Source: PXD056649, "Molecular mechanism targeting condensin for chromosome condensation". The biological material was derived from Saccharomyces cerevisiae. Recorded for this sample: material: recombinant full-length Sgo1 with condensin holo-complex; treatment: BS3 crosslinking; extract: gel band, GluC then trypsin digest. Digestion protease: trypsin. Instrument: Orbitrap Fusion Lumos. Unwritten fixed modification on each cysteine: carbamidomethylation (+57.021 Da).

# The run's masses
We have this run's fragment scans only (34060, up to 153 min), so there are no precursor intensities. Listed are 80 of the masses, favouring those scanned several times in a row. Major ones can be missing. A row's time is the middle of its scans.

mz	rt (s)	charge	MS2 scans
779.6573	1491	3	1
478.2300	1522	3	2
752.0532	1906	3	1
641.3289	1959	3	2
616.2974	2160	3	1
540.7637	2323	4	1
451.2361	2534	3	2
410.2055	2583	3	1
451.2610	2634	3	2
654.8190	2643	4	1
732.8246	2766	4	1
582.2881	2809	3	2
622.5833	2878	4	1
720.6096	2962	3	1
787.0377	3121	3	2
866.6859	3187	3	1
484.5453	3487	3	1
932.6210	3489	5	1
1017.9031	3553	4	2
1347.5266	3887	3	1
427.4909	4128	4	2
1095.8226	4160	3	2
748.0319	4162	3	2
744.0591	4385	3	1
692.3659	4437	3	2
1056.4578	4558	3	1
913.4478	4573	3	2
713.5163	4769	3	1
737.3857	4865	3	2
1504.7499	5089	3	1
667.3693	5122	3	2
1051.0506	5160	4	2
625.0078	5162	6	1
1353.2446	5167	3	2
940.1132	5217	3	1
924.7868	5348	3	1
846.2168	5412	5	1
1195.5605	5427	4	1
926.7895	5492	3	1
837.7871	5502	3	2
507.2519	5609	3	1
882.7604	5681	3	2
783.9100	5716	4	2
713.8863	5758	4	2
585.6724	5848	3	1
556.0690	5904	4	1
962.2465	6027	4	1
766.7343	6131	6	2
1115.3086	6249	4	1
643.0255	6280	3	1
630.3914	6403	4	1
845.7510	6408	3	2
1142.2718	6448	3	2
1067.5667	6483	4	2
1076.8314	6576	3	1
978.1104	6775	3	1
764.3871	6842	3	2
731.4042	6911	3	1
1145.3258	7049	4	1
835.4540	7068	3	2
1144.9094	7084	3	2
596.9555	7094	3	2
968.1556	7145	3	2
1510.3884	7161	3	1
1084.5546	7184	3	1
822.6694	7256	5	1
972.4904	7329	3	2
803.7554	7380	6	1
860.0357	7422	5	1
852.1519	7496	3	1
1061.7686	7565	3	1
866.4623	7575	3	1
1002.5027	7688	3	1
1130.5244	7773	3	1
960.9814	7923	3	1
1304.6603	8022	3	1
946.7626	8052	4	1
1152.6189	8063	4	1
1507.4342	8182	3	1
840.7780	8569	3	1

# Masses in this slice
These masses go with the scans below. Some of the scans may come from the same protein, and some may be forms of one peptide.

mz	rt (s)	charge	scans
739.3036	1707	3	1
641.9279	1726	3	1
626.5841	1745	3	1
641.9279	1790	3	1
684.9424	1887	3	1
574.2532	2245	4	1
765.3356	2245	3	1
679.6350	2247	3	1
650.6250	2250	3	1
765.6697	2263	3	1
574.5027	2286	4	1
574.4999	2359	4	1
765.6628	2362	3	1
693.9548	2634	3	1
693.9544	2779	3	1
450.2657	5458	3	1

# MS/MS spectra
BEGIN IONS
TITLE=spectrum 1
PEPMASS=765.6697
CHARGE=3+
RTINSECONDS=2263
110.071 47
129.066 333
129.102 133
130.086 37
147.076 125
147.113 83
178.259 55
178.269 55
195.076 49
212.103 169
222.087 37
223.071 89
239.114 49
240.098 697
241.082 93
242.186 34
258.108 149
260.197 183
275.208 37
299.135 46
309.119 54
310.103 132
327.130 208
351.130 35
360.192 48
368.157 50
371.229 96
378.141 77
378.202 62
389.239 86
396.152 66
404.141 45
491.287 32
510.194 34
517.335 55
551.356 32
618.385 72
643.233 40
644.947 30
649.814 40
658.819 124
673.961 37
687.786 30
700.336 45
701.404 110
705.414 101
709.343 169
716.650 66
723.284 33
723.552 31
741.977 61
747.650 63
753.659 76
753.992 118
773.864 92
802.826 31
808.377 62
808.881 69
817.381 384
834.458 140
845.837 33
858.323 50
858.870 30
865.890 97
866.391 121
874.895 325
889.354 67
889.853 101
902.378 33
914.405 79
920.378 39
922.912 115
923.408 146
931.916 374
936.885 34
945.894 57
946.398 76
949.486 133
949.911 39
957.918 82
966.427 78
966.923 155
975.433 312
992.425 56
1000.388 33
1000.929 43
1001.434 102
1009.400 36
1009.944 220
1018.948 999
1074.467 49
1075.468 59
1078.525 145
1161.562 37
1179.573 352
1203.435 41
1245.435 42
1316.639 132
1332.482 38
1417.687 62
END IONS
First choice: EQSSNDSETHTEDESTKELK via the M+1 peak [0.99]
Labelled peaks: y(1) +K 147.113, y(2) +L 260.197, y(3) +E 389.239, y(4) +K 517.335, y(5) +T 618.385, y(6) +S 705.414, y(7) +E 834.458, y(8) +D 949.486, y(9) +E 1078.525, y(10) +T 1179.573, y(11) +H 1316.639, y(11)++ 658.819, y(12) +T 1417.687, y(12)++ 709.343, y(13)++ +E 773.864, y(14)++ +S 817.381, y(15)++ +D 874.895, y(16)++ +N 931.916, y(17)++ +S 975.433, y(18)++ +S 1018.948, b(2) +EQ 258.108, y(1)-H2O 129.102, y(1)-NH3 130.086, y(2)-H2O 242.186, y(3)-H2O 371.229, y(10)-H2O 1161.562, y(11)-H2O++ 649.814, y(12)-H2O++ 700.336, y(14)-H2O++ 808.377, y(15)-H2O++ 865.890, y(16)-H2O++ 922.912, y(16)-NH3++ 923.408, y(17)-H2O++ 966.427, y(17)-NH3++ 966.923, y(18)-H2O++ 1009.944, b(2)-H2O 240.098, b(2)-NH3 241.082, b(3)-H2O 327.130, b(6)-H2O 643.233, int(TH) 239.114, int(ETH) 368.157, int(SSND) 404.141, immonium H 110.071, y(14)-H2O++ isotope 808.881, y(15)-H2O++ isotope 866.391

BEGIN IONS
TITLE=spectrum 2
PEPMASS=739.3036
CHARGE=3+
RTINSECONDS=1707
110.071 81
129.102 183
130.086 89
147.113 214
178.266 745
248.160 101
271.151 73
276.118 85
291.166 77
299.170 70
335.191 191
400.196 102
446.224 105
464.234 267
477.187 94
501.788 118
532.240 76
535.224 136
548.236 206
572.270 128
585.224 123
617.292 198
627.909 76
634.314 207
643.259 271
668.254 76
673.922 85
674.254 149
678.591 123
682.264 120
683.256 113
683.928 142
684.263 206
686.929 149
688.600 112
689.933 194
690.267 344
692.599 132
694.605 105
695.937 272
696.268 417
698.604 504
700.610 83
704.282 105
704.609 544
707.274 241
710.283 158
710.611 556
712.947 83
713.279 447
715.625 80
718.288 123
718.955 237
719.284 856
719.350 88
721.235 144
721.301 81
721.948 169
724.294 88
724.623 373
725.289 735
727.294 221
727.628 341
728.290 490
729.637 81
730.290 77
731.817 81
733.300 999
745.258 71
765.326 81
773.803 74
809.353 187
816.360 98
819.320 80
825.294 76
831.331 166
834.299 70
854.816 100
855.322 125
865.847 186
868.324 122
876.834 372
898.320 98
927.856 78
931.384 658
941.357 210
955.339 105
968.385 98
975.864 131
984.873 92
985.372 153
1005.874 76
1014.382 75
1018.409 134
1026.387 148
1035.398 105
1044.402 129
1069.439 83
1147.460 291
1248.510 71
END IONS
First choice: NREQSSNDSETHTEDESTK + a sodium ion in place of a proton (+21.982 Da) (site open) [0.90]
Labelled peaks: y(1) +K 147.113, y(2) +T 248.160, y(3) +S 335.191, y(4) +E 464.234, y(6) +E[Cation:Na]D 730.290, y(7) +T 831.331, y(8) +H 968.385, y(9) +T 1069.439, y(9)++ 535.224, y(11)++ +SE 643.259, b(2) +NR 271.151, b(3) +E 400.196, b(7) 816.360, b(8) +D 931.384, b(9) +S 1018.409, b(10) +E 1147.460, b(11) +T 1248.510, b(14)++ +HTE[Cation:Na] 819.320, b(15)++ +D 876.834, b(16)++ +E 941.357, b(17)++ +S 984.873, b(18)++ +T 1035.398, y(1)-H2O 129.102, y(1)-NH3 130.086, y(4)-H2O 446.224, b(15)-NH3++ 868.324, b(17)-H2O++ 975.864, b(18)-H2O++ 1026.387, parent-H2O+++ 733.300, immonium H 110.071, b(17)++ isotope 985.372

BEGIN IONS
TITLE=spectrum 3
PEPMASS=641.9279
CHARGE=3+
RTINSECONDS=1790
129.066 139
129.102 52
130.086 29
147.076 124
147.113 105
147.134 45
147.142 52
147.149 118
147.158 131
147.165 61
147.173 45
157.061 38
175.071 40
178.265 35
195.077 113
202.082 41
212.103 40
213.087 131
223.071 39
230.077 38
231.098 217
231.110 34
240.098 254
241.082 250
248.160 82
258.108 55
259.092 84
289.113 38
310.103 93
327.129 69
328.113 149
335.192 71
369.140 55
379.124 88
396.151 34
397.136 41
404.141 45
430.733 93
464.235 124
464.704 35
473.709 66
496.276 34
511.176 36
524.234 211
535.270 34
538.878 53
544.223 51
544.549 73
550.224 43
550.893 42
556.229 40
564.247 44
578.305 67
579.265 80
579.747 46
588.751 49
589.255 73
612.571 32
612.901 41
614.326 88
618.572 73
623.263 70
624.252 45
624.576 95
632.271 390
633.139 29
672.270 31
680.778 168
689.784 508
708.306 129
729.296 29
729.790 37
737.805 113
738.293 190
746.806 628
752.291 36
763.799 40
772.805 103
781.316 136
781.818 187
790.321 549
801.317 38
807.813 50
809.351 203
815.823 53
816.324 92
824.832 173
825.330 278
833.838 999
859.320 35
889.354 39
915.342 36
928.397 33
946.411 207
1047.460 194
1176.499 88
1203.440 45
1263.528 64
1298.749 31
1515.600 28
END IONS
Compared with scan 2, the neutral mass is about 292.13 Da lighter. Recurring here: that scan's y(1), y(2), y(3) and y(4).
First choice: EQSSNDSETHTEDESTK [0.99]
Labelled peaks: y(1) +K 147.113, y(2) +T 248.160, y(3) +S 335.192, y(4) +E 464.235, y(5) +D 579.265, y(6) +E 708.306, y(7) +T 809.351, y(8) +H 946.411, y(8)++ 473.709, y(9) +T 1047.460, y(9)++ 524.234, y(10) +E 1176.499, y(10)++ 588.751, y(11) +S 1263.528, y(11)++ 632.271, y(12)++ +D 689.784, y(13)++ +N 746.806, y(14)++ +S 790.321, y(15)++ +S 833.838, y(15)+++ 556.229, b(2) +EQ 258.108, y(1)-H2O 129.102, y(1)-NH3 130.086, y(8)-H2O 928.397, y(8)-H2O++ 464.704, y(10)-H2O++ 579.747, y(11)-H2O++ 623.263, y(12)-H2O++ 680.778, y(13)-H2O++ 737.805, y(13)-NH3++ 738.293, y(14)-H2O++ 781.316, y(15)-H2O++ 824.832, y(15)-NH3++ 825.330, y(16)-NH3++ 889.354, b(2)-H2O 240.098, b(2)-NH3 241.082, b(3)-H2O 327.129, b(3)-NH3 328.113, int(SS-CO) 147.076, int(SS-H2O) 157.061, int(SS) 175.071, int(SN) 202.082, int(ET-H2O) 213.087, int(ND) 230.077, int(ET) 231.098, int(SSN) 289.113, int(SSND) 404.141, y(14)-H2O++ isotope 781.818

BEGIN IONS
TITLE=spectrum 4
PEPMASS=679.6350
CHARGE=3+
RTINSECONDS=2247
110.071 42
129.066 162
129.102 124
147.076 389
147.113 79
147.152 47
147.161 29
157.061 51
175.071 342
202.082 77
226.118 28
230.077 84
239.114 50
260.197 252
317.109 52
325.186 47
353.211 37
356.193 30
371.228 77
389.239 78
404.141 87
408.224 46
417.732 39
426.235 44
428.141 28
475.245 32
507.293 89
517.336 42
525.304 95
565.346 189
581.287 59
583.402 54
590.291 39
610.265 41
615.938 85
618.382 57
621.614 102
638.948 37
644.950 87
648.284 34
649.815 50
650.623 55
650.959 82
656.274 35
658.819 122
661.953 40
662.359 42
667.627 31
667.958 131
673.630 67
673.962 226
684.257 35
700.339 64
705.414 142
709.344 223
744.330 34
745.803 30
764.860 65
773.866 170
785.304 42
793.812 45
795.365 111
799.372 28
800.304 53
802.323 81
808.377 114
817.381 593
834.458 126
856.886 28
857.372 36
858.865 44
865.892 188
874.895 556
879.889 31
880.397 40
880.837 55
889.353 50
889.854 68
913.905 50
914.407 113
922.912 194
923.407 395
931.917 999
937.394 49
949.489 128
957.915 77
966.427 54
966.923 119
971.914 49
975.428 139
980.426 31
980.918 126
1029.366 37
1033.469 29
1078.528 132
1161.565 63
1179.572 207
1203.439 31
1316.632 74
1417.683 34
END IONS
First choice: SSNDSETHTEDESTKELK [0.99]
Labelled peaks: y(1) +K 147.113, y(2) +L 260.197, y(3) +E 389.239, y(4) +K 517.336, y(5) +T 618.382, y(6) +S 705.414, y(6)++ 353.211, y(7) +E 834.458, y(7)++ 417.732, y(8) +D 949.489, y(8)++ 475.245, y(9) +E 1078.528, y(10) +T 1179.572, y(10)++ 590.291, y(11) +H 1316.632, y(11)++ 658.819, y(12) +T 1417.683, y(12)++ 709.344, y(13)++ +E 773.866, y(14)++ +S 817.381, y(15)++ +D 874.895, y(16)++ +N 931.917, y(16)+++ 621.614, y(17)++ +S 975.428, y(17)+++ 650.623, b(2) +SS 175.071, b(4) +ND 404.141, b(11) 1203.439, b(16)++ 889.353, y(1)-H2O 129.102, y(3)-H2O 371.228, y(10)-H2O 1161.565, y(10)-H2O++ 581.287, y(11)-H2O++ 649.815, y(12)-H2O++ 700.339, y(13)-H2O++ 764.860, y(14)-H2O++ 808.377, y(15)-H2O++ 865.892, y(16)-H2O++ 922.912, y(16)-NH3++ 923.407, y(17)-H2O++ 966.427, y(17)-NH3++ 966.923, b(2)-H2O 157.061, b(16)-NH3++ 880.837, a(2) 147.076, parent-H2O+++ 673.630, parent-NH3+++ 673.962, int(SN) 202.082, int(ND) 230.077, int(TH) 239.114, int(SND) 317.109, immonium H 110.071, y(17)+++ isotope 650.959, b(16)++ isotope 889.854

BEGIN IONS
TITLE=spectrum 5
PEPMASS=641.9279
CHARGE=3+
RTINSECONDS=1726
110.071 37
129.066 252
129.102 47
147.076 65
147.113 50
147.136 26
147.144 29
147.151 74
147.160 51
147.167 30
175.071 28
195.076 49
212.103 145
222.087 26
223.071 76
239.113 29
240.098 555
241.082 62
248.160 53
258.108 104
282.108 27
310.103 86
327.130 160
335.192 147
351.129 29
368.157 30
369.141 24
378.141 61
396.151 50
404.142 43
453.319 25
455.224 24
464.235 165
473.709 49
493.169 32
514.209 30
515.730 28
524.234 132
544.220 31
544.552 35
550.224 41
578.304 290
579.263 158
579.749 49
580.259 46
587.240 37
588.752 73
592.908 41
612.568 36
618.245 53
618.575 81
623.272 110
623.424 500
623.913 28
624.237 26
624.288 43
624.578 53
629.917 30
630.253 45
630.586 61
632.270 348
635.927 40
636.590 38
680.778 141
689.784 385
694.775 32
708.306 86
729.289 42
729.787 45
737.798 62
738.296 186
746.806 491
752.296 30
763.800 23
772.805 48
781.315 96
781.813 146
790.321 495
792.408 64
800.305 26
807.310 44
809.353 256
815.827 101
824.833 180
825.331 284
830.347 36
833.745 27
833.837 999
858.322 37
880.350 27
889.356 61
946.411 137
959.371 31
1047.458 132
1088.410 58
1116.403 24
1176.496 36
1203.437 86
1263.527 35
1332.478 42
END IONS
The same precursor as scan 3. Shared peaks include that scan's y(10), y(10)++, y(11), y(11)++, y(12)++, y(13)++, y(14)++ and y(15)++.
First choice: EQSSNDSETHTEDESTK [0.99]
Labelled peaks: y(1) +K 147.113, y(2) +T 248.160, y(3) +S 335.192, y(4) +E 464.235, y(5) +D 579.263, y(6) +E 708.306, y(7) +T 809.353, y(8) +H 946.411, y(8)++ 473.709, y(9) +T 1047.458, y(9)++ 524.234, y(10) +E 1176.496, y(10)++ 588.752, y(11) +S 1263.527, y(11)++ 632.270, y(12)++ +D 689.784, y(13)++ +N 746.806, y(14)++ +S 790.321, y(15)++ +S 833.837, b(2) +EQ 258.108, y(1)-H2O 129.102, y(10)-H2O++ 579.749, y(12)-H2O++ 680.778, y(13)-H2O++ 737.798, y(13)-NH3++ 738.296, y(14)-H2O++ 781.315, y(14)-NH3++ 781.813, y(15)-H2O++ 824.833, y(15)-NH3++ 825.331, y(16)-NH3++ 889.356, b(2)-H2O 240.098, b(2)-NH3 241.082, b(3)-H2O 327.130, parent-H2O+++ 635.927, int(SS-CO) 147.076, int(SS) 175.071, int(TH) 239.113, int(ETH) 368.157, int(SSND) 404.142, immonium H 110.071

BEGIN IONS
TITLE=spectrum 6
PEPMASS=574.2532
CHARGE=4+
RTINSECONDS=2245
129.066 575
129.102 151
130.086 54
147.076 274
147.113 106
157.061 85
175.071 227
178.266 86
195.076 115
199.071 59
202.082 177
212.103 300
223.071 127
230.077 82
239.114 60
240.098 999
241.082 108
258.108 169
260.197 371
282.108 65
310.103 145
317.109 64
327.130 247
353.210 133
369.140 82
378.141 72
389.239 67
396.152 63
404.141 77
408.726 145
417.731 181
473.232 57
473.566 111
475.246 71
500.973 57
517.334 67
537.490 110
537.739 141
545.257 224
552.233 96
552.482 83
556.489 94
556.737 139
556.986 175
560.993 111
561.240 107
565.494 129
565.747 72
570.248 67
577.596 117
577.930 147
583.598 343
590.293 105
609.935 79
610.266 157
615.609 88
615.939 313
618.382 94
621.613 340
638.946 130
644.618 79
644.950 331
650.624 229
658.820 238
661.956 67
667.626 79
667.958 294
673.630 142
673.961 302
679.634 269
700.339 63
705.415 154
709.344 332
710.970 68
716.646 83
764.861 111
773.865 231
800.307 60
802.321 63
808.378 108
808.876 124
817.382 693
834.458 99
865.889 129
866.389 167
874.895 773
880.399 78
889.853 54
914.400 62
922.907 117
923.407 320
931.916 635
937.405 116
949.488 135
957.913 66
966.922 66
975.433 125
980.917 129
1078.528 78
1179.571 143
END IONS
Compared with scan 4, this peptide measures about 257.10 Da heavier. Shared peaks include that scan's y(12)++, y(13)++, y(14)++, y(15)++, y(16)++, y(16)+++, y(17)++ and y(17)+++.
First choice: EQSSNDSETHTEDESTKELK [0.99]
Labelled peaks: y(1) +K 147.113, y(2) +L 260.197, y(3) +E 389.239, y(4) +K 517.334, y(5) +T 618.382, y(6) +S 705.415, y(6)++ 353.210, y(7) +E 834.458, y(7)++ 417.731, y(8) +D 949.488, y(8)++ 475.246, y(9) +E 1078.528, y(10) +T 1179.571, y(10)++ 590.293, y(11)++ +H 658.820, y(12)++ +T 709.344, y(12)+++ 473.232, y(13)++ +E 773.865, y(14)++ +S 817.382, y(14)+++ 545.257, y(15)++ +D 874.895, y(15)+++ 583.598, y(16)++ +N 931.916, y(16)+++ 621.613, y(17)++ +S 975.433, y(17)+++ 650.624, y(18)+++ +S 679.634, b(2) +EQ 258.108, y(1)-H2O 129.102, y(1)-NH3 130.086, y(7)-H2O++ 408.726, y(12)-H2O++ 700.339, y(13)-H2O++ 764.861, y(14)-H2O++ 808.378, y(14)-NH3++ 808.876, y(15)-H2O++ 865.889, y(15)-NH3++ 866.389, y(16)-H2O++ 922.907, y(16)-NH3++ 923.407, y(17)-NH3++ 966.922, b(2)-H2O 240.098, b(2)-NH3 241.082, b(3)-H2O 327.130, int(SS-CO) 147.076, int(SS-H2O) 157.061, int(SS) 175.071, int(SN) 202.082, int(ND) 230.077, int(TH) 239.114, int(SND) 317.109, int(SSND) 404.141

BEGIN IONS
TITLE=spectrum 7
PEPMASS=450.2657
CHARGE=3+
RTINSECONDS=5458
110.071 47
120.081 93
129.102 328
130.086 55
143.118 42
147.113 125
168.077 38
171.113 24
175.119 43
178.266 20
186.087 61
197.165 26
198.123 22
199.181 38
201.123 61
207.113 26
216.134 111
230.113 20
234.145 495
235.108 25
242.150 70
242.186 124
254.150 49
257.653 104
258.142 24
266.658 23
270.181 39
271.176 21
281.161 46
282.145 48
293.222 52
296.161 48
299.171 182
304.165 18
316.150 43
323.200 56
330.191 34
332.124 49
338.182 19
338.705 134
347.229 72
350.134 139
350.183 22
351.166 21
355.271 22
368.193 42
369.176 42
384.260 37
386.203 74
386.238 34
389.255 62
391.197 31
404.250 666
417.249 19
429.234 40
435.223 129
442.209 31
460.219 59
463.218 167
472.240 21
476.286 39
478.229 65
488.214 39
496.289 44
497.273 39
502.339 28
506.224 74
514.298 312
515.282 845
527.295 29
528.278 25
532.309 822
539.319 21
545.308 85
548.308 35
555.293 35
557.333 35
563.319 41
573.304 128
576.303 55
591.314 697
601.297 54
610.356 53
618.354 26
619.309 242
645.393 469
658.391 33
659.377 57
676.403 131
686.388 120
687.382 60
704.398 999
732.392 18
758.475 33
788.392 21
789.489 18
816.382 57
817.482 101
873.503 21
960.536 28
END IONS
First choice: LKFSDIIQGISK [0.99]
Labelled peaks: y(1) +K 147.113, y(2) +S 234.145, y(3) +I 347.229, y(4) +G 404.250, y(5) +Q 532.309, y(5)++ 266.658, y(6) +I 645.393, y(6)++ 323.200, y(7) +I 758.475, y(8) +D 873.503, y(9) +S 960.536, y(11)++ +KF 618.354, b(2) +LK 242.186, b(3) +F 389.255, b(4) +S 476.286, b(5) +D 591.314, b(5)++ 296.161, b(6) +I 704.398, b(7) +I 817.482, y(1)-H2O 129.102, y(1)-NH3 130.086, y(2)-H2O 216.134, y(4)-H2O 386.238, y(5)-H2O 514.298, y(5)-NH3 515.282, y(5)-H2O++ 257.653, y(5)-NH3++ 258.142, b(5)-H2O 573.304, b(6)-H2O 686.388, a(5) 563.319, a(6) 676.403, a(7) 789.489, int(GI-CO) 143.118, int(GI) 171.113, int(QG) 186.087, int(IS) 201.123, int(FS-CO) 207.113, int(FS) 235.108, int(IQ) 242.150, int(IQG) 299.171, int(SDI) 316.150, int(FSD-H2O) 332.124, int(FSD) 350.134, int(QGIS) 386.203, int(SDII) 429.234, int(FSDI) 463.218, int(KFSD) 478.229, immonium F 120.081

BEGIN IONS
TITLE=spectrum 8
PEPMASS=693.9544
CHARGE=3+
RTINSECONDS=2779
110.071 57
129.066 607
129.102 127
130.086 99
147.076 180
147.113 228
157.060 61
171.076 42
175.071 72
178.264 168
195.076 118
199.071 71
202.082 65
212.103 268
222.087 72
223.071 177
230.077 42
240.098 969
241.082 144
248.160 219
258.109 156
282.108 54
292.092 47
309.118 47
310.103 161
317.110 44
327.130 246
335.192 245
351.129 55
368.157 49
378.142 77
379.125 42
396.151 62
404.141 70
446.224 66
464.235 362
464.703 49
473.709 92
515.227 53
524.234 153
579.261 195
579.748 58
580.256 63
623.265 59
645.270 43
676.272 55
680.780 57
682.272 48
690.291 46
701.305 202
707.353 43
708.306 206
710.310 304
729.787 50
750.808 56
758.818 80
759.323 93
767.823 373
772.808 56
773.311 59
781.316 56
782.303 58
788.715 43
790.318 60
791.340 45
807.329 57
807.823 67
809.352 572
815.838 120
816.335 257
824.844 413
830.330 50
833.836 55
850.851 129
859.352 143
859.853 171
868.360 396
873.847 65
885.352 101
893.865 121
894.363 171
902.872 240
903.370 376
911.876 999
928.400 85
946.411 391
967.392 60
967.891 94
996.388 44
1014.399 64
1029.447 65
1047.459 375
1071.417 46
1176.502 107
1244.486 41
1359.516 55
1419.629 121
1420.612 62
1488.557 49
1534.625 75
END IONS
Against scan 3, the neutral mass is about 156.08 Da heavier. The peaks in common include that scan's y(7), y(8), y(8)++, y(9), y(9)++, y(10), y(14)++ and y(15)++.
First choice: REQSSNDSETHTEDESTK [0.90]
Labelled peaks: y(1) +K 147.113, y(2) +T 248.160, y(3) +S 335.192, y(4) +E 464.235, y(5) +D 579.261, y(6) +E 708.306, y(7) +T 809.352, y(8) +H 946.411, y(8)++ 473.709, y(9) +T 1047.459, y(9)++ 524.234, y(10) +E 1176.502, y(14)++ 790.318, y(15)++ +S 833.836, b(17)++ 967.392, y(1)-H2O 129.102, y(1)-NH3 130.086, y(4)-H2O 446.224, y(6)-H2O 690.291, y(7)-H2O 791.340, y(8)-H2O 928.400, y(8)-H2O++ 464.703, y(9)-H2O 1029.447, y(9)-H2O++ 515.227, y(10)-H2O++ 579.748, y(11)-H2O++ 623.265, y(12)-H2O++ 680.780, y(14)-H2O++ 781.316, int(SND) 317.110, int(ETH) 368.157, int(SSND) 404.141, immonium H 110.071, b(17)++ isotope 967.891

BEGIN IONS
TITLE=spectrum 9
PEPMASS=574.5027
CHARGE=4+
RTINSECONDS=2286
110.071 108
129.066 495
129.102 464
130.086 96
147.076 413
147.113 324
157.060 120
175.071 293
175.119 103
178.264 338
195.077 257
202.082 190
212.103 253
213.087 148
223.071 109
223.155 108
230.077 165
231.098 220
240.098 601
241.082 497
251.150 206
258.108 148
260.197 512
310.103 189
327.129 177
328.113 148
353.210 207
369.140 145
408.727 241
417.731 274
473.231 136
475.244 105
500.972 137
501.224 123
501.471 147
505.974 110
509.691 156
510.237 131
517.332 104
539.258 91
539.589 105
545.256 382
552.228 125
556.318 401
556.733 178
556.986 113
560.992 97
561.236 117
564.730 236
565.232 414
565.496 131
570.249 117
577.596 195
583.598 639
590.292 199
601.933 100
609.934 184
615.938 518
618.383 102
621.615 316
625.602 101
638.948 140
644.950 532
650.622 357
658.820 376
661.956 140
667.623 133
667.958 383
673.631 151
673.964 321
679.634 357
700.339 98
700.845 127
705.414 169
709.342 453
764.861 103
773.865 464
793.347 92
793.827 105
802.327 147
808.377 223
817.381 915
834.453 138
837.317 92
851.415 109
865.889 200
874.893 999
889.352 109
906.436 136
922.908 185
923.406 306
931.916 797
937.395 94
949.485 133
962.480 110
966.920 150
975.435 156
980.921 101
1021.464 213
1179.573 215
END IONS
First choice: EQSSNDSETHTEDESTKELK via the M+1 peak [0.99]
Labelled peaks: y(1) +K 147.113, y(2) +L 260.197, y(4) +KE 517.332, y(5) +T 618.383, y(6) +S 705.414, y(6)++ 353.210, y(7) +E 834.453, y(7)++ 417.731, y(8) +D 949.485, y(8)++ 475.244, y(10) +TE 1179.573, y(10)++ 590.292, y(11)++ +H 658.820, y(12)++ +T 709.342, y(12)+++ 473.231, y(13)++ +E 773.865, y(14)++ +S 817.381, y(14)+++ 545.256, y(15)++ +D 874.893, y(15)+++ 583.598, y(16)++ +N 931.916, y(16)+++ 621.615, y(17)++ +S 975.435, y(17)+++ 650.622, y(18)+++ +S 679.634, b(2) +EQ 258.108, y(1)-H2O 129.102, y(1)-NH3 130.086, y(7)-H2O++ 408.727, y(12)-H2O++ 700.339, y(13)-H2O++ 764.861, y(14)-H2O++ 808.377, y(15)-H2O++ 865.889, y(16)-H2O++ 922.908, y(16)-NH3++ 923.406, y(17)-NH3++ 966.920, b(2)-H2O 240.098, b(2)-NH3 241.082, b(3)-H2O 327.129, b(3)-NH3 328.113, int(SS-CO) 147.076, int(SS-H2O) 157.060, int(SS) 175.071, int(SN) 202.082, int(ET-H2O) 213.087, int(ND) 230.077, int(ET) 231.098, immonium H 110.071, y(12)-H2O++ isotope 700.845

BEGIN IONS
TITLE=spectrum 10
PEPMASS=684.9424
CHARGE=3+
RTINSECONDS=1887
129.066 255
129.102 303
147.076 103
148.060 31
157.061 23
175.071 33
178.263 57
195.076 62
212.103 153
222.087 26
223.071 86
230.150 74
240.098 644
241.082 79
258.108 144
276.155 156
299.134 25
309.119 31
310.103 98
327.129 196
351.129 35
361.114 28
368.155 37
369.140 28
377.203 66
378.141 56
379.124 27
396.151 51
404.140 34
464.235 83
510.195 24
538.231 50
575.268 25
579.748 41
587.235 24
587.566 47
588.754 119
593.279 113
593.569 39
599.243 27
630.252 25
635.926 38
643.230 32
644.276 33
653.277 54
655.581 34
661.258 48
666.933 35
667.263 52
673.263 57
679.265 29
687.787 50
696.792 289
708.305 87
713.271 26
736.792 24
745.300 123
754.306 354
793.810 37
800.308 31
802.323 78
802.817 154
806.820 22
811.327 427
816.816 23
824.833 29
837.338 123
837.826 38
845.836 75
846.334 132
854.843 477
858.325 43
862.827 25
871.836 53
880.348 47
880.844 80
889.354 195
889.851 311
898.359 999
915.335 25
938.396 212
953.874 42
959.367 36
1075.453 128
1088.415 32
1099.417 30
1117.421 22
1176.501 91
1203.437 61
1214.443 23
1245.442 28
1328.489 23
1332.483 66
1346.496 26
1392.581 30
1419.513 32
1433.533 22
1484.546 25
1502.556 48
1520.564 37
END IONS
Compared with scan 3, the neutral mass is about 129.04 Da heavier. Shared peaks include that scan's b(2). Moved by the same mass: scan 3's y(1) to 276.155 (y(2) here), y(2) to 377.203 (y(3) here), y(3) to 464.235 (y(4) here), y(4) to 593.279 (y(5) here), y(5) to 708.305 (y(6) here).
First choice: EQSSNDSETHTEDESTKE [0.99]
Labelled peaks: y(1) +E 148.060, y(2) +K 276.155, y(3) +T 377.203, y(4) +S 464.235, y(5) +E 593.279, y(6) +D 708.305, y(8) +TE 938.396, y(9) +H 1075.453, y(9)++ 538.231, y(10) +T 1176.501, y(10)++ 588.754, y(11)++ +E 653.277, y(12) +S 1392.581, y(12)++ 696.792, y(13)++ +D 754.306, y(14)++ +N 811.327, y(15)++ +S 854.843, y(16)++ +S 898.359, y(16)+++ 599.243, b(2) +EQ 258.108, b(12)++ 673.263, y(5)-H2O 575.268, y(10)-H2O++ 579.748, y(11)-H2O++ 644.276, y(12)-H2O++ 687.787, y(13)-H2O++ 745.300, y(14)-H2O++ 802.323, y(14)-NH3++ 802.817, y(15)-H2O++ 845.836, y(15)-NH3++ 846.334, y(16)-H2O++ 889.354, y(16)-NH3++ 889.851, y(17)-NH3++ 953.874, b(2)-H2O 240.098, b(2)-NH3 241.082, b(3)-H2O 327.129, b(6)-H2O 643.230, b(12)-NH3 1328.489, parent-NH3+++ 679.265, int(SS-CO) 147.076, int(SS-H2O) 157.061, int(SS) 175.071, int(TK) 230.150, int(ETH) 368.155, int(SSND) 404.140

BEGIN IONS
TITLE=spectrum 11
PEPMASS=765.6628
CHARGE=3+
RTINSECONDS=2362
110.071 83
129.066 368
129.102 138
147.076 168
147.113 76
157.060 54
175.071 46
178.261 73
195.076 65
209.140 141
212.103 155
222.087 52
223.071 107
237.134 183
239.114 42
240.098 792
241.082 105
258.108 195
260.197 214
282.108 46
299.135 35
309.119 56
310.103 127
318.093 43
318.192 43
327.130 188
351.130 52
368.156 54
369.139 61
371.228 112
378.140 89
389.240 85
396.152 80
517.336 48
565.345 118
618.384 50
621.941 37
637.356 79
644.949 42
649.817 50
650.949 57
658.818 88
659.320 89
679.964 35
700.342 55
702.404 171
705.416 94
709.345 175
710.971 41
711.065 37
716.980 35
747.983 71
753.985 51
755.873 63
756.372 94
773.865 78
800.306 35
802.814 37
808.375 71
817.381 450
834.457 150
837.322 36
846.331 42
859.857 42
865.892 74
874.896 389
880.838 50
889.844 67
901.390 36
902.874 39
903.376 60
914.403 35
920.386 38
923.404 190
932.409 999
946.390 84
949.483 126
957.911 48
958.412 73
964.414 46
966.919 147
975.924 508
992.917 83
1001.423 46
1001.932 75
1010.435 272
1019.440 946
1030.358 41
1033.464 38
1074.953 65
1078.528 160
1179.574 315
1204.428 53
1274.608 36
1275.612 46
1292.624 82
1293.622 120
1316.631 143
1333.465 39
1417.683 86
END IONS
Relative to scan 6, this peptide measures about 0.98 Da heavier. The peaks in common include that scan's y(8), y(9), y(10), y(11)++, y(12)++, y(13)++, y(14)++ and y(15)++. Moved by the same mass, divided by the ion's charge: that scan's y(16)++ to 932.409, y(17)++ to 975.924, y(17)+++ to 650.949, y(18)+++ to 679.964.
First choice: EQSSN[Deamidated]DSETHTEDESTKELK [0.99]
Labelled peaks: y(1) +K 147.113, y(2) +L 260.197, y(3) +E 389.240, y(4) +K 517.336, y(5) +T 618.384, y(6) +S 705.416, y(7) +E 834.457, y(8) +D 949.483, y(9) +E 1078.528, y(10) +T 1179.574, y(11) +H 1316.631, y(11)++ 658.818, y(12) +T 1417.683, y(12)++ 709.345, y(13)++ +E 773.865, y(14)++ +S 817.381, y(15)++ +D 874.896, y(16)++ +N[Deamidated] 932.409, y(17)++ +S 975.924, y(17)+++ 650.949, y(18)++ +S 1019.440, y(18)+++ 679.964, b(2) +EQ 258.108, y(1)-H2O 129.102, y(3)-H2O 371.228, y(11)-H2O++ 649.817, y(12)-H2O++ 700.342, y(14)-H2O++ 808.375, y(15)-H2O++ 865.892, y(16)-H2O++ 923.404, y(17)-H2O++ 966.919, y(18)-H2O++ 1010.435, b(2)-H2O 240.098, b(2)-NH3 241.082, b(3)-H2O 327.130, int(SS-CO) 147.076, int(SS-H2O) 157.060, int(SS) 175.071, int(TH) 239.114, int(SN[Deamidated]D) 318.093, int(ETH) 368.156, immonium H 110.071, y(11)++ isotope 659.320

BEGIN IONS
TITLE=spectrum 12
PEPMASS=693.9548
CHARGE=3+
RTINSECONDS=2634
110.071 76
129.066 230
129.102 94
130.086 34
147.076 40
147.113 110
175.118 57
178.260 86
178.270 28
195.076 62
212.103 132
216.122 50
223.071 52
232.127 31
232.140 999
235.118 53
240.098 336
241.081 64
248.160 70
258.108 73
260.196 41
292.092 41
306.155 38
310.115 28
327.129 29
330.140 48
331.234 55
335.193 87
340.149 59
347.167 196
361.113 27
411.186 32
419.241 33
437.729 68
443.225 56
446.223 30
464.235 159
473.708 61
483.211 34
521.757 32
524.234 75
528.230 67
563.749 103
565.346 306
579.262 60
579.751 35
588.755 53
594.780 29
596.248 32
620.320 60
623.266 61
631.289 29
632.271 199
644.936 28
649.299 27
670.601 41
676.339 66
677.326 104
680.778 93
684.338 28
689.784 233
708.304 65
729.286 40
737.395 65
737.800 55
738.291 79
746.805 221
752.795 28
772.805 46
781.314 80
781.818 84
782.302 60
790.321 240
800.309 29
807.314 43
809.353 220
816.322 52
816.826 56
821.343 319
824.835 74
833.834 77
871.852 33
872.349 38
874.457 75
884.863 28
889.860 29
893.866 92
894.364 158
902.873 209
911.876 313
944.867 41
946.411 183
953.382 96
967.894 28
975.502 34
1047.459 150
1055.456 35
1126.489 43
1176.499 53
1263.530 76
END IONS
Same precursor as scan 8, but 2 min earlier. The peaks in common include that scan's y(7), y(8), y(8)++, y(9), y(9)++, y(10), y(14)++ and y(15)++.
First choice: REQSSNDSETHTEDESTK [0.90]
Labelled peaks: y(1) +K 147.113, y(2) +T 248.160, y(3) +S 335.193, y(4) +E 464.235, y(5) +D 579.262, y(6) +E 708.304, y(7) +T 809.353, y(8) +H 946.411, y(8)++ 473.708, y(9) +T 1047.459, y(9)++ 524.234, y(10) +E 1176.499, y(10)++ 588.755, y(11) +S 1263.530, y(11)++ 632.271, y(12)++ +D 689.784, y(13)++ +N 746.805, y(14)++ +S 790.321, y(15)++ +S 833.834, y(1)-H2O 129.102, y(1)-NH3 130.086, y(4)-H2O 446.223, y(10)-H2O++ 579.751, y(11)-H2O++ 623.266, y(12)-H2O++ 680.778, y(13)-H2O++ 737.800, y(13)-NH3++ 738.291, y(14)-H2O++ 781.314, y(15)-H2O++ 824.835, y(17)-H2O++ 953.382, b(7)-NH3 800.309, immonium H 110.071, y(14)-H2O++ isotope 781.818

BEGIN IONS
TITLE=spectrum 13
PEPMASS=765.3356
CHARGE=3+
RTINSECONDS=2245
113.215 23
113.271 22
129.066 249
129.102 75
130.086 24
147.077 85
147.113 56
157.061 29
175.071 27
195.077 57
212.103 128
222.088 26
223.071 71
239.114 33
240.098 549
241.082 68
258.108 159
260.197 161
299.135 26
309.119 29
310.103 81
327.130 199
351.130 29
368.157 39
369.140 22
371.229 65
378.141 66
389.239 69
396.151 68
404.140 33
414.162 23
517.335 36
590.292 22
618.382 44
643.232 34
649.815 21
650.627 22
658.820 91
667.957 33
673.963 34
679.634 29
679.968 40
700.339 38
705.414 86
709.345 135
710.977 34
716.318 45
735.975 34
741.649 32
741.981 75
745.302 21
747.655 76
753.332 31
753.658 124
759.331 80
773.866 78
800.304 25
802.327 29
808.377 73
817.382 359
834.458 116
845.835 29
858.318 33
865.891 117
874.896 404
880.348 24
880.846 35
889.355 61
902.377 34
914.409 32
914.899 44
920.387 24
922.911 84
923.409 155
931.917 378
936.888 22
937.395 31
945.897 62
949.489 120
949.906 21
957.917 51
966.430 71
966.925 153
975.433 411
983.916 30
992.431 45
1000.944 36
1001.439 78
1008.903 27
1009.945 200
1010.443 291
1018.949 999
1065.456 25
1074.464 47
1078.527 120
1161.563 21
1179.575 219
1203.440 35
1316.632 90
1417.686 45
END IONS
Same neutral mass as scan 6, in a different charge state and at about the same time. Shared peaks include that scan's y(12)++, y(13)++, y(14)++, y(15)++, y(16)++, y(17)++, y(17)+++ and y(18)+++.
First choice: EQSSNDSETHTEDESTKELK [0.99]
Labelled peaks: y(1) +K 147.113, y(2) +L 260.197, y(3) +E 389.239, y(4) +K 517.335, y(5) +T 618.382, y(6) +S 705.414, y(7) +E 834.458, y(8) +D 949.489, y(9) +E 1078.527, y(10) +T 1179.575, y(10)++ 590.292, y(11) +H 1316.632, y(11)++ 658.820, y(12) +T 1417.686, y(12)++ 709.345, y(13)++ +E 773.866, y(14)++ +S 817.382, y(15)++ +D 874.896, y(16)++ +N 931.917, y(17)++ +S 975.433, y(17)+++ 650.627, y(18)++ +S 1018.949, y(18)+++ 679.634, b(2) +EQ 258.108, y(1)-H2O 129.102, y(1)-NH3 130.086, y(3)-H2O 371.229, y(10)-H2O 1161.563, y(11)-H2O++ 649.815, y(12)-H2O++ 700.339, y(14)-H2O++ 808.377, y(15)-H2O++ 865.891, y(16)-H2O++ 922.911, y(16)-NH3++ 923.409, y(17)-H2O++ 966.430, y(17)-NH3++ 966.925, y(18)-H2O++ 1009.945, y(18)-NH3++ 1010.443, b(2)-H2O 240.098, b(2)-NH3 241.082, b(3)-H2O 327.130, b(4)-H2O 414.162, b(6)-H2O 643.232, b(18)-H2O++ 1008.903, parent-H2O+++ 759.331, int(SS-CO) 147.077, int(SS-H2O) 157.061, int(SS) 175.071, int(TH) 239.114, int(ETH) 368.157, int(SSND) 404.140, y(18)+++ isotope 679.968

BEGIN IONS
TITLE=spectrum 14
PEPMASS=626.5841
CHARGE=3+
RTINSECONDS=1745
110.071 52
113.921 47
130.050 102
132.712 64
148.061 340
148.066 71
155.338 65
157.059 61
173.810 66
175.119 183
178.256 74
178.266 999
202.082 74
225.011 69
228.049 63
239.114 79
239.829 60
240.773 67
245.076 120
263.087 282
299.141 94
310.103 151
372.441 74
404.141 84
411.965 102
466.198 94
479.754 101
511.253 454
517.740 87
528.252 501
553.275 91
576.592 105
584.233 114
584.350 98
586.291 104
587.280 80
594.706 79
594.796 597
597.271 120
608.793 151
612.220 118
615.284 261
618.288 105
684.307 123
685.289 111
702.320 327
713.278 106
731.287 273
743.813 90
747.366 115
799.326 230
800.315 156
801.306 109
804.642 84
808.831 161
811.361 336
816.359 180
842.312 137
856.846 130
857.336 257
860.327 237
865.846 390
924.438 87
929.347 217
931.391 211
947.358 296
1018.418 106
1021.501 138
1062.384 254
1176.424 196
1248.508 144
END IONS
Relative to scan 2, this peptide measures about 338.16 Da lighter. The peaks in common include that scan's b(7), b(8), b(9) and b(11). Shifted by that mass: scan 2's y(9) to 731.287 (y(6) here).
First choice: NREQSSNDSETHTEDE [0.99]
Labelled peaks: y(1) +E 148.061, y(2) +D 263.087, y(6) 731.287, y(7) +E 860.327, y(8) +S 947.358, y(9) +D 1062.384, y(10) +N 1176.424, b(4) 528.252, b(5) +S 615.284, b(6) +S 702.320, b(7) +N 816.359, b(8) +D 931.391, b(8)++ 466.198, b(9) +S 1018.418, b(11) +ET 1248.508, b(13)++ +HT 743.813, b(15)++ +ED 865.846, y(1)-H2O 130.050, y(2)-H2O 245.076, y(5)-H2O 612.220, y(6)-H2O 713.278, y(7)-H2O 842.312, y(8)-H2O 929.347, b(5)-H2O 597.271, b(5)-H2O++ 299.141, b(6)-H2O 684.307, b(6)-NH3 685.289, b(7)-NH3 799.326, b(15)-H2O++ 856.846, b(15)-NH3++ 857.336, int(SN) 202.082, int(TH) 239.114, int(SSND) 404.141, immonium H 110.071

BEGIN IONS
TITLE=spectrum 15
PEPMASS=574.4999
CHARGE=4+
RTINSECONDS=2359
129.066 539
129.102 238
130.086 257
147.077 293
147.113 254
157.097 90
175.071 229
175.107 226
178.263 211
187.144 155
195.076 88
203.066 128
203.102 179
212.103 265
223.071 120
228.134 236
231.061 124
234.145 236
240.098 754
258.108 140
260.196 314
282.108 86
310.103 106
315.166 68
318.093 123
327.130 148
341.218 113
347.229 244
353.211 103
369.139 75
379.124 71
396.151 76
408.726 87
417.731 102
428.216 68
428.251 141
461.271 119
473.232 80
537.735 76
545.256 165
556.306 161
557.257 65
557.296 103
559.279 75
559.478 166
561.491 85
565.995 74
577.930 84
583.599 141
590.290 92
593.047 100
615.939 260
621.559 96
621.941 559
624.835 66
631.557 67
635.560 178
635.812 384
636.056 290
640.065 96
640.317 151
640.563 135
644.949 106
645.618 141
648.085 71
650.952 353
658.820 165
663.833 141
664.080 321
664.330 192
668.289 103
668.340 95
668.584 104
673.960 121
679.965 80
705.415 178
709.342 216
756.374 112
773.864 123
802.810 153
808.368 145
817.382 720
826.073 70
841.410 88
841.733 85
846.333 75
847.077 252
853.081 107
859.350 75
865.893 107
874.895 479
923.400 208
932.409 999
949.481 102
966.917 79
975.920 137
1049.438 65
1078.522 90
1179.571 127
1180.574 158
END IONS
The same neutral mass as scan 11, in a different charge state and at about the same time. Shared peaks include that scan's y(12)++, y(13)++, y(14)++, y(15)++, y(16)++, y(17)++, y(17)+++ and y(18)+++.
First choice: EQSSN[Deamidated]DSETHTEDESTKELK [0.98]
Labelled peaks: y(1) +K 147.113, y(2) +L 260.196, y(6) 705.415, y(6)++ 353.211, y(7)++ +E 417.731, y(8) +D 949.481, y(9) +E 1078.522, y(10) +T 1179.571, y(10)++ 590.290, y(11)++ +H 658.820, y(12)++ +T 709.342, y(12)+++ 473.232, y(13)++ +E 773.864, y(14)++ +S 817.382, y(14)+++ 545.256, y(15)++ +D 874.895, y(15)+++ 583.599, y(16)++ +N[Deamidated] 932.409, y(16)+++ 621.941, y(17)++ +S 975.920, y(17)+++ 650.952, y(18)+++ +S 679.965, b(2) +EQ 258.108, y(1)-H2O 129.102, y(1)-NH3 130.086, y(7)-H2O++ 408.726, y(14)-H2O++ 808.368, y(15)-H2O++ 865.893, y(16)-H2O++ 923.400, y(17)-H2O++ 966.917, b(2)-H2O 240.098, b(3)-H2O 327.130, int(SS-CO) 147.077, int(SS) 175.071, int(SN[Deamidated]) 203.066, int(N[Deamidated]D) 231.061, int(SN[Deamidated]D) 318.093, y(10) isotope 1180.574

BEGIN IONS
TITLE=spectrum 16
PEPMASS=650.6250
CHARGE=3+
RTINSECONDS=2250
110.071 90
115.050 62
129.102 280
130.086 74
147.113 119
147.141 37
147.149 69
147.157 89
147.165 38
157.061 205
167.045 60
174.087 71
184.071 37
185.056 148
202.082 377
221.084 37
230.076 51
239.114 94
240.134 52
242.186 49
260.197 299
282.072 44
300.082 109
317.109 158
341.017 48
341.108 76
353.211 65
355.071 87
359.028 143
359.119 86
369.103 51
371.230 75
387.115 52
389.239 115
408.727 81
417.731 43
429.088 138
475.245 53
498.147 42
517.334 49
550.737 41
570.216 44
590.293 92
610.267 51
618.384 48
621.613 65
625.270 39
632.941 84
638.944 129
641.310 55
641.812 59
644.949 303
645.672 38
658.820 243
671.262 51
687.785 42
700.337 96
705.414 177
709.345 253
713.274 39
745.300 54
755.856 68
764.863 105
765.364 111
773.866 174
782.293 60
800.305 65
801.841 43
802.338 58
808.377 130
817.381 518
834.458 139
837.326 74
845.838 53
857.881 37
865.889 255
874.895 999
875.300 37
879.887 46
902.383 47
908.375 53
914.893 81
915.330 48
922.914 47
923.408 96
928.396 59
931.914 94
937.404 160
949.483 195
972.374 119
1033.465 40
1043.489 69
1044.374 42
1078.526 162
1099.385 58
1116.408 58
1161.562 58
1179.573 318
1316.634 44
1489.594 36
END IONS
Against scan 4, this peptide measures about 87.03 Da lighter. Recurring here: scan 4's y(11), y(11)++, y(12)++, y(13)++, y(14)++, y(15)++, y(16)++ and y(16)+++. Shifted by that mass, divided by the ion's charge: that scan's b(4) to 317.109 (b(3) here), b(11) to 1116.408 (b(10) here), b(16)++ to 845.838 (b(15)++ here).
First choice: SNDSETHTEDESTKELK [0.99]
Labelled peaks: y(1) +K 147.113, y(2) +L 260.197, y(3) +E 389.239, y(4) +K 517.334, y(5) +T 618.384, y(6) +S 705.414, y(6)++ 353.211, y(7) +E 834.458, y(7)++ 417.731, y(8) +D 949.483, y(8)++ 475.245, y(9) +E 1078.526, y(10) +T 1179.573, y(10)++ 590.293, y(11) +H 1316.634, y(11)++ 658.820, y(12)++ +T 709.345, y(13)++ +E 773.866, y(14)++ +S 817.381, y(15)++ +D 874.895, y(16)++ +N 931.914, y(16)+++ 621.613, b(2) +SN 202.082, b(3) +D 317.109, b(10) 1116.408, b(15)++ 845.838, b(16)++ +L 902.383, y(1)-H2O 129.102, y(1)-NH3 130.086, y(2)-H2O 242.186, y(3)-H2O 371.230, y(7)-H2O++ 408.727, y(10)-H2O 1161.562, y(12)-H2O++ 700.337, y(13)-H2O++ 764.863, y(14)-H2O++ 808.377, y(15)-H2O++ 865.889, y(16)-H2O++ 922.914, y(16)-NH3++ 923.408, b(2)-H2O 184.071, b(2)-NH3 185.056, b(3)-NH3 300.082, b(4)-NH3 387.115, b(10)-NH3 1099.385, b(15)-NH3++ 837.326, a(2) 174.087, parent-NH3+++ 644.949, int(ND) 230.076, int(TH) 239.114, immonium H 110.071, y(13)-H2O++ isotope 765.364

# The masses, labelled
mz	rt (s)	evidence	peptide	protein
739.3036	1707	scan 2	NREQSSNDSETHTEDESTK + a sodium ion in place of a proton (+21.982 Da) (site open)	BRN1
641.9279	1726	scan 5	EQSSNDSETHTEDESTK	BRN1
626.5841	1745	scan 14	NREQSSNDSETHTEDE	BRN1
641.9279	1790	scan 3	EQSSNDSETHTEDESTK	BRN1
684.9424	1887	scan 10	EQSSNDSETHTEDESTKE	BRN1
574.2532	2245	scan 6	EQSSNDSETHTEDESTKELK	BRN1
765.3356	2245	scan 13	EQSSNDSETHTEDESTKELK	BRN1
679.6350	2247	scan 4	SSNDSETHTEDESTKELK	BRN1
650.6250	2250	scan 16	SNDSETHTEDESTKELK	BRN1
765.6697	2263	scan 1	EQSSNDSETHTEDESTKELK via the M+1 peak	BRN1
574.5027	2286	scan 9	EQSSNDSETHTEDESTKELK via the M+1 peak	BRN1
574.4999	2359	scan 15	EQSSN[Deamidated]DSETHTEDESTKELK	BRN1
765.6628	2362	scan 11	EQSSN[Deamidated]DSETHTEDESTKELK	BRN1
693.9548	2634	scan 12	REQSSNDSETHTEDESTK	BRN1
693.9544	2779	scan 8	REQSSNDSETHTEDESTK	BRN1
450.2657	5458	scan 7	LKFSDIIQGISK	BRN1

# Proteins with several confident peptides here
- Scans 1, 2, 3, 4, 5, 6, 7, 8, 9, 10, 11, 12, 13, 14, 15 and 16: 9 peptides of Condensin complex subunit 2 (BRN1, P38170). These scans cover residues 670-701 of its 754 residues.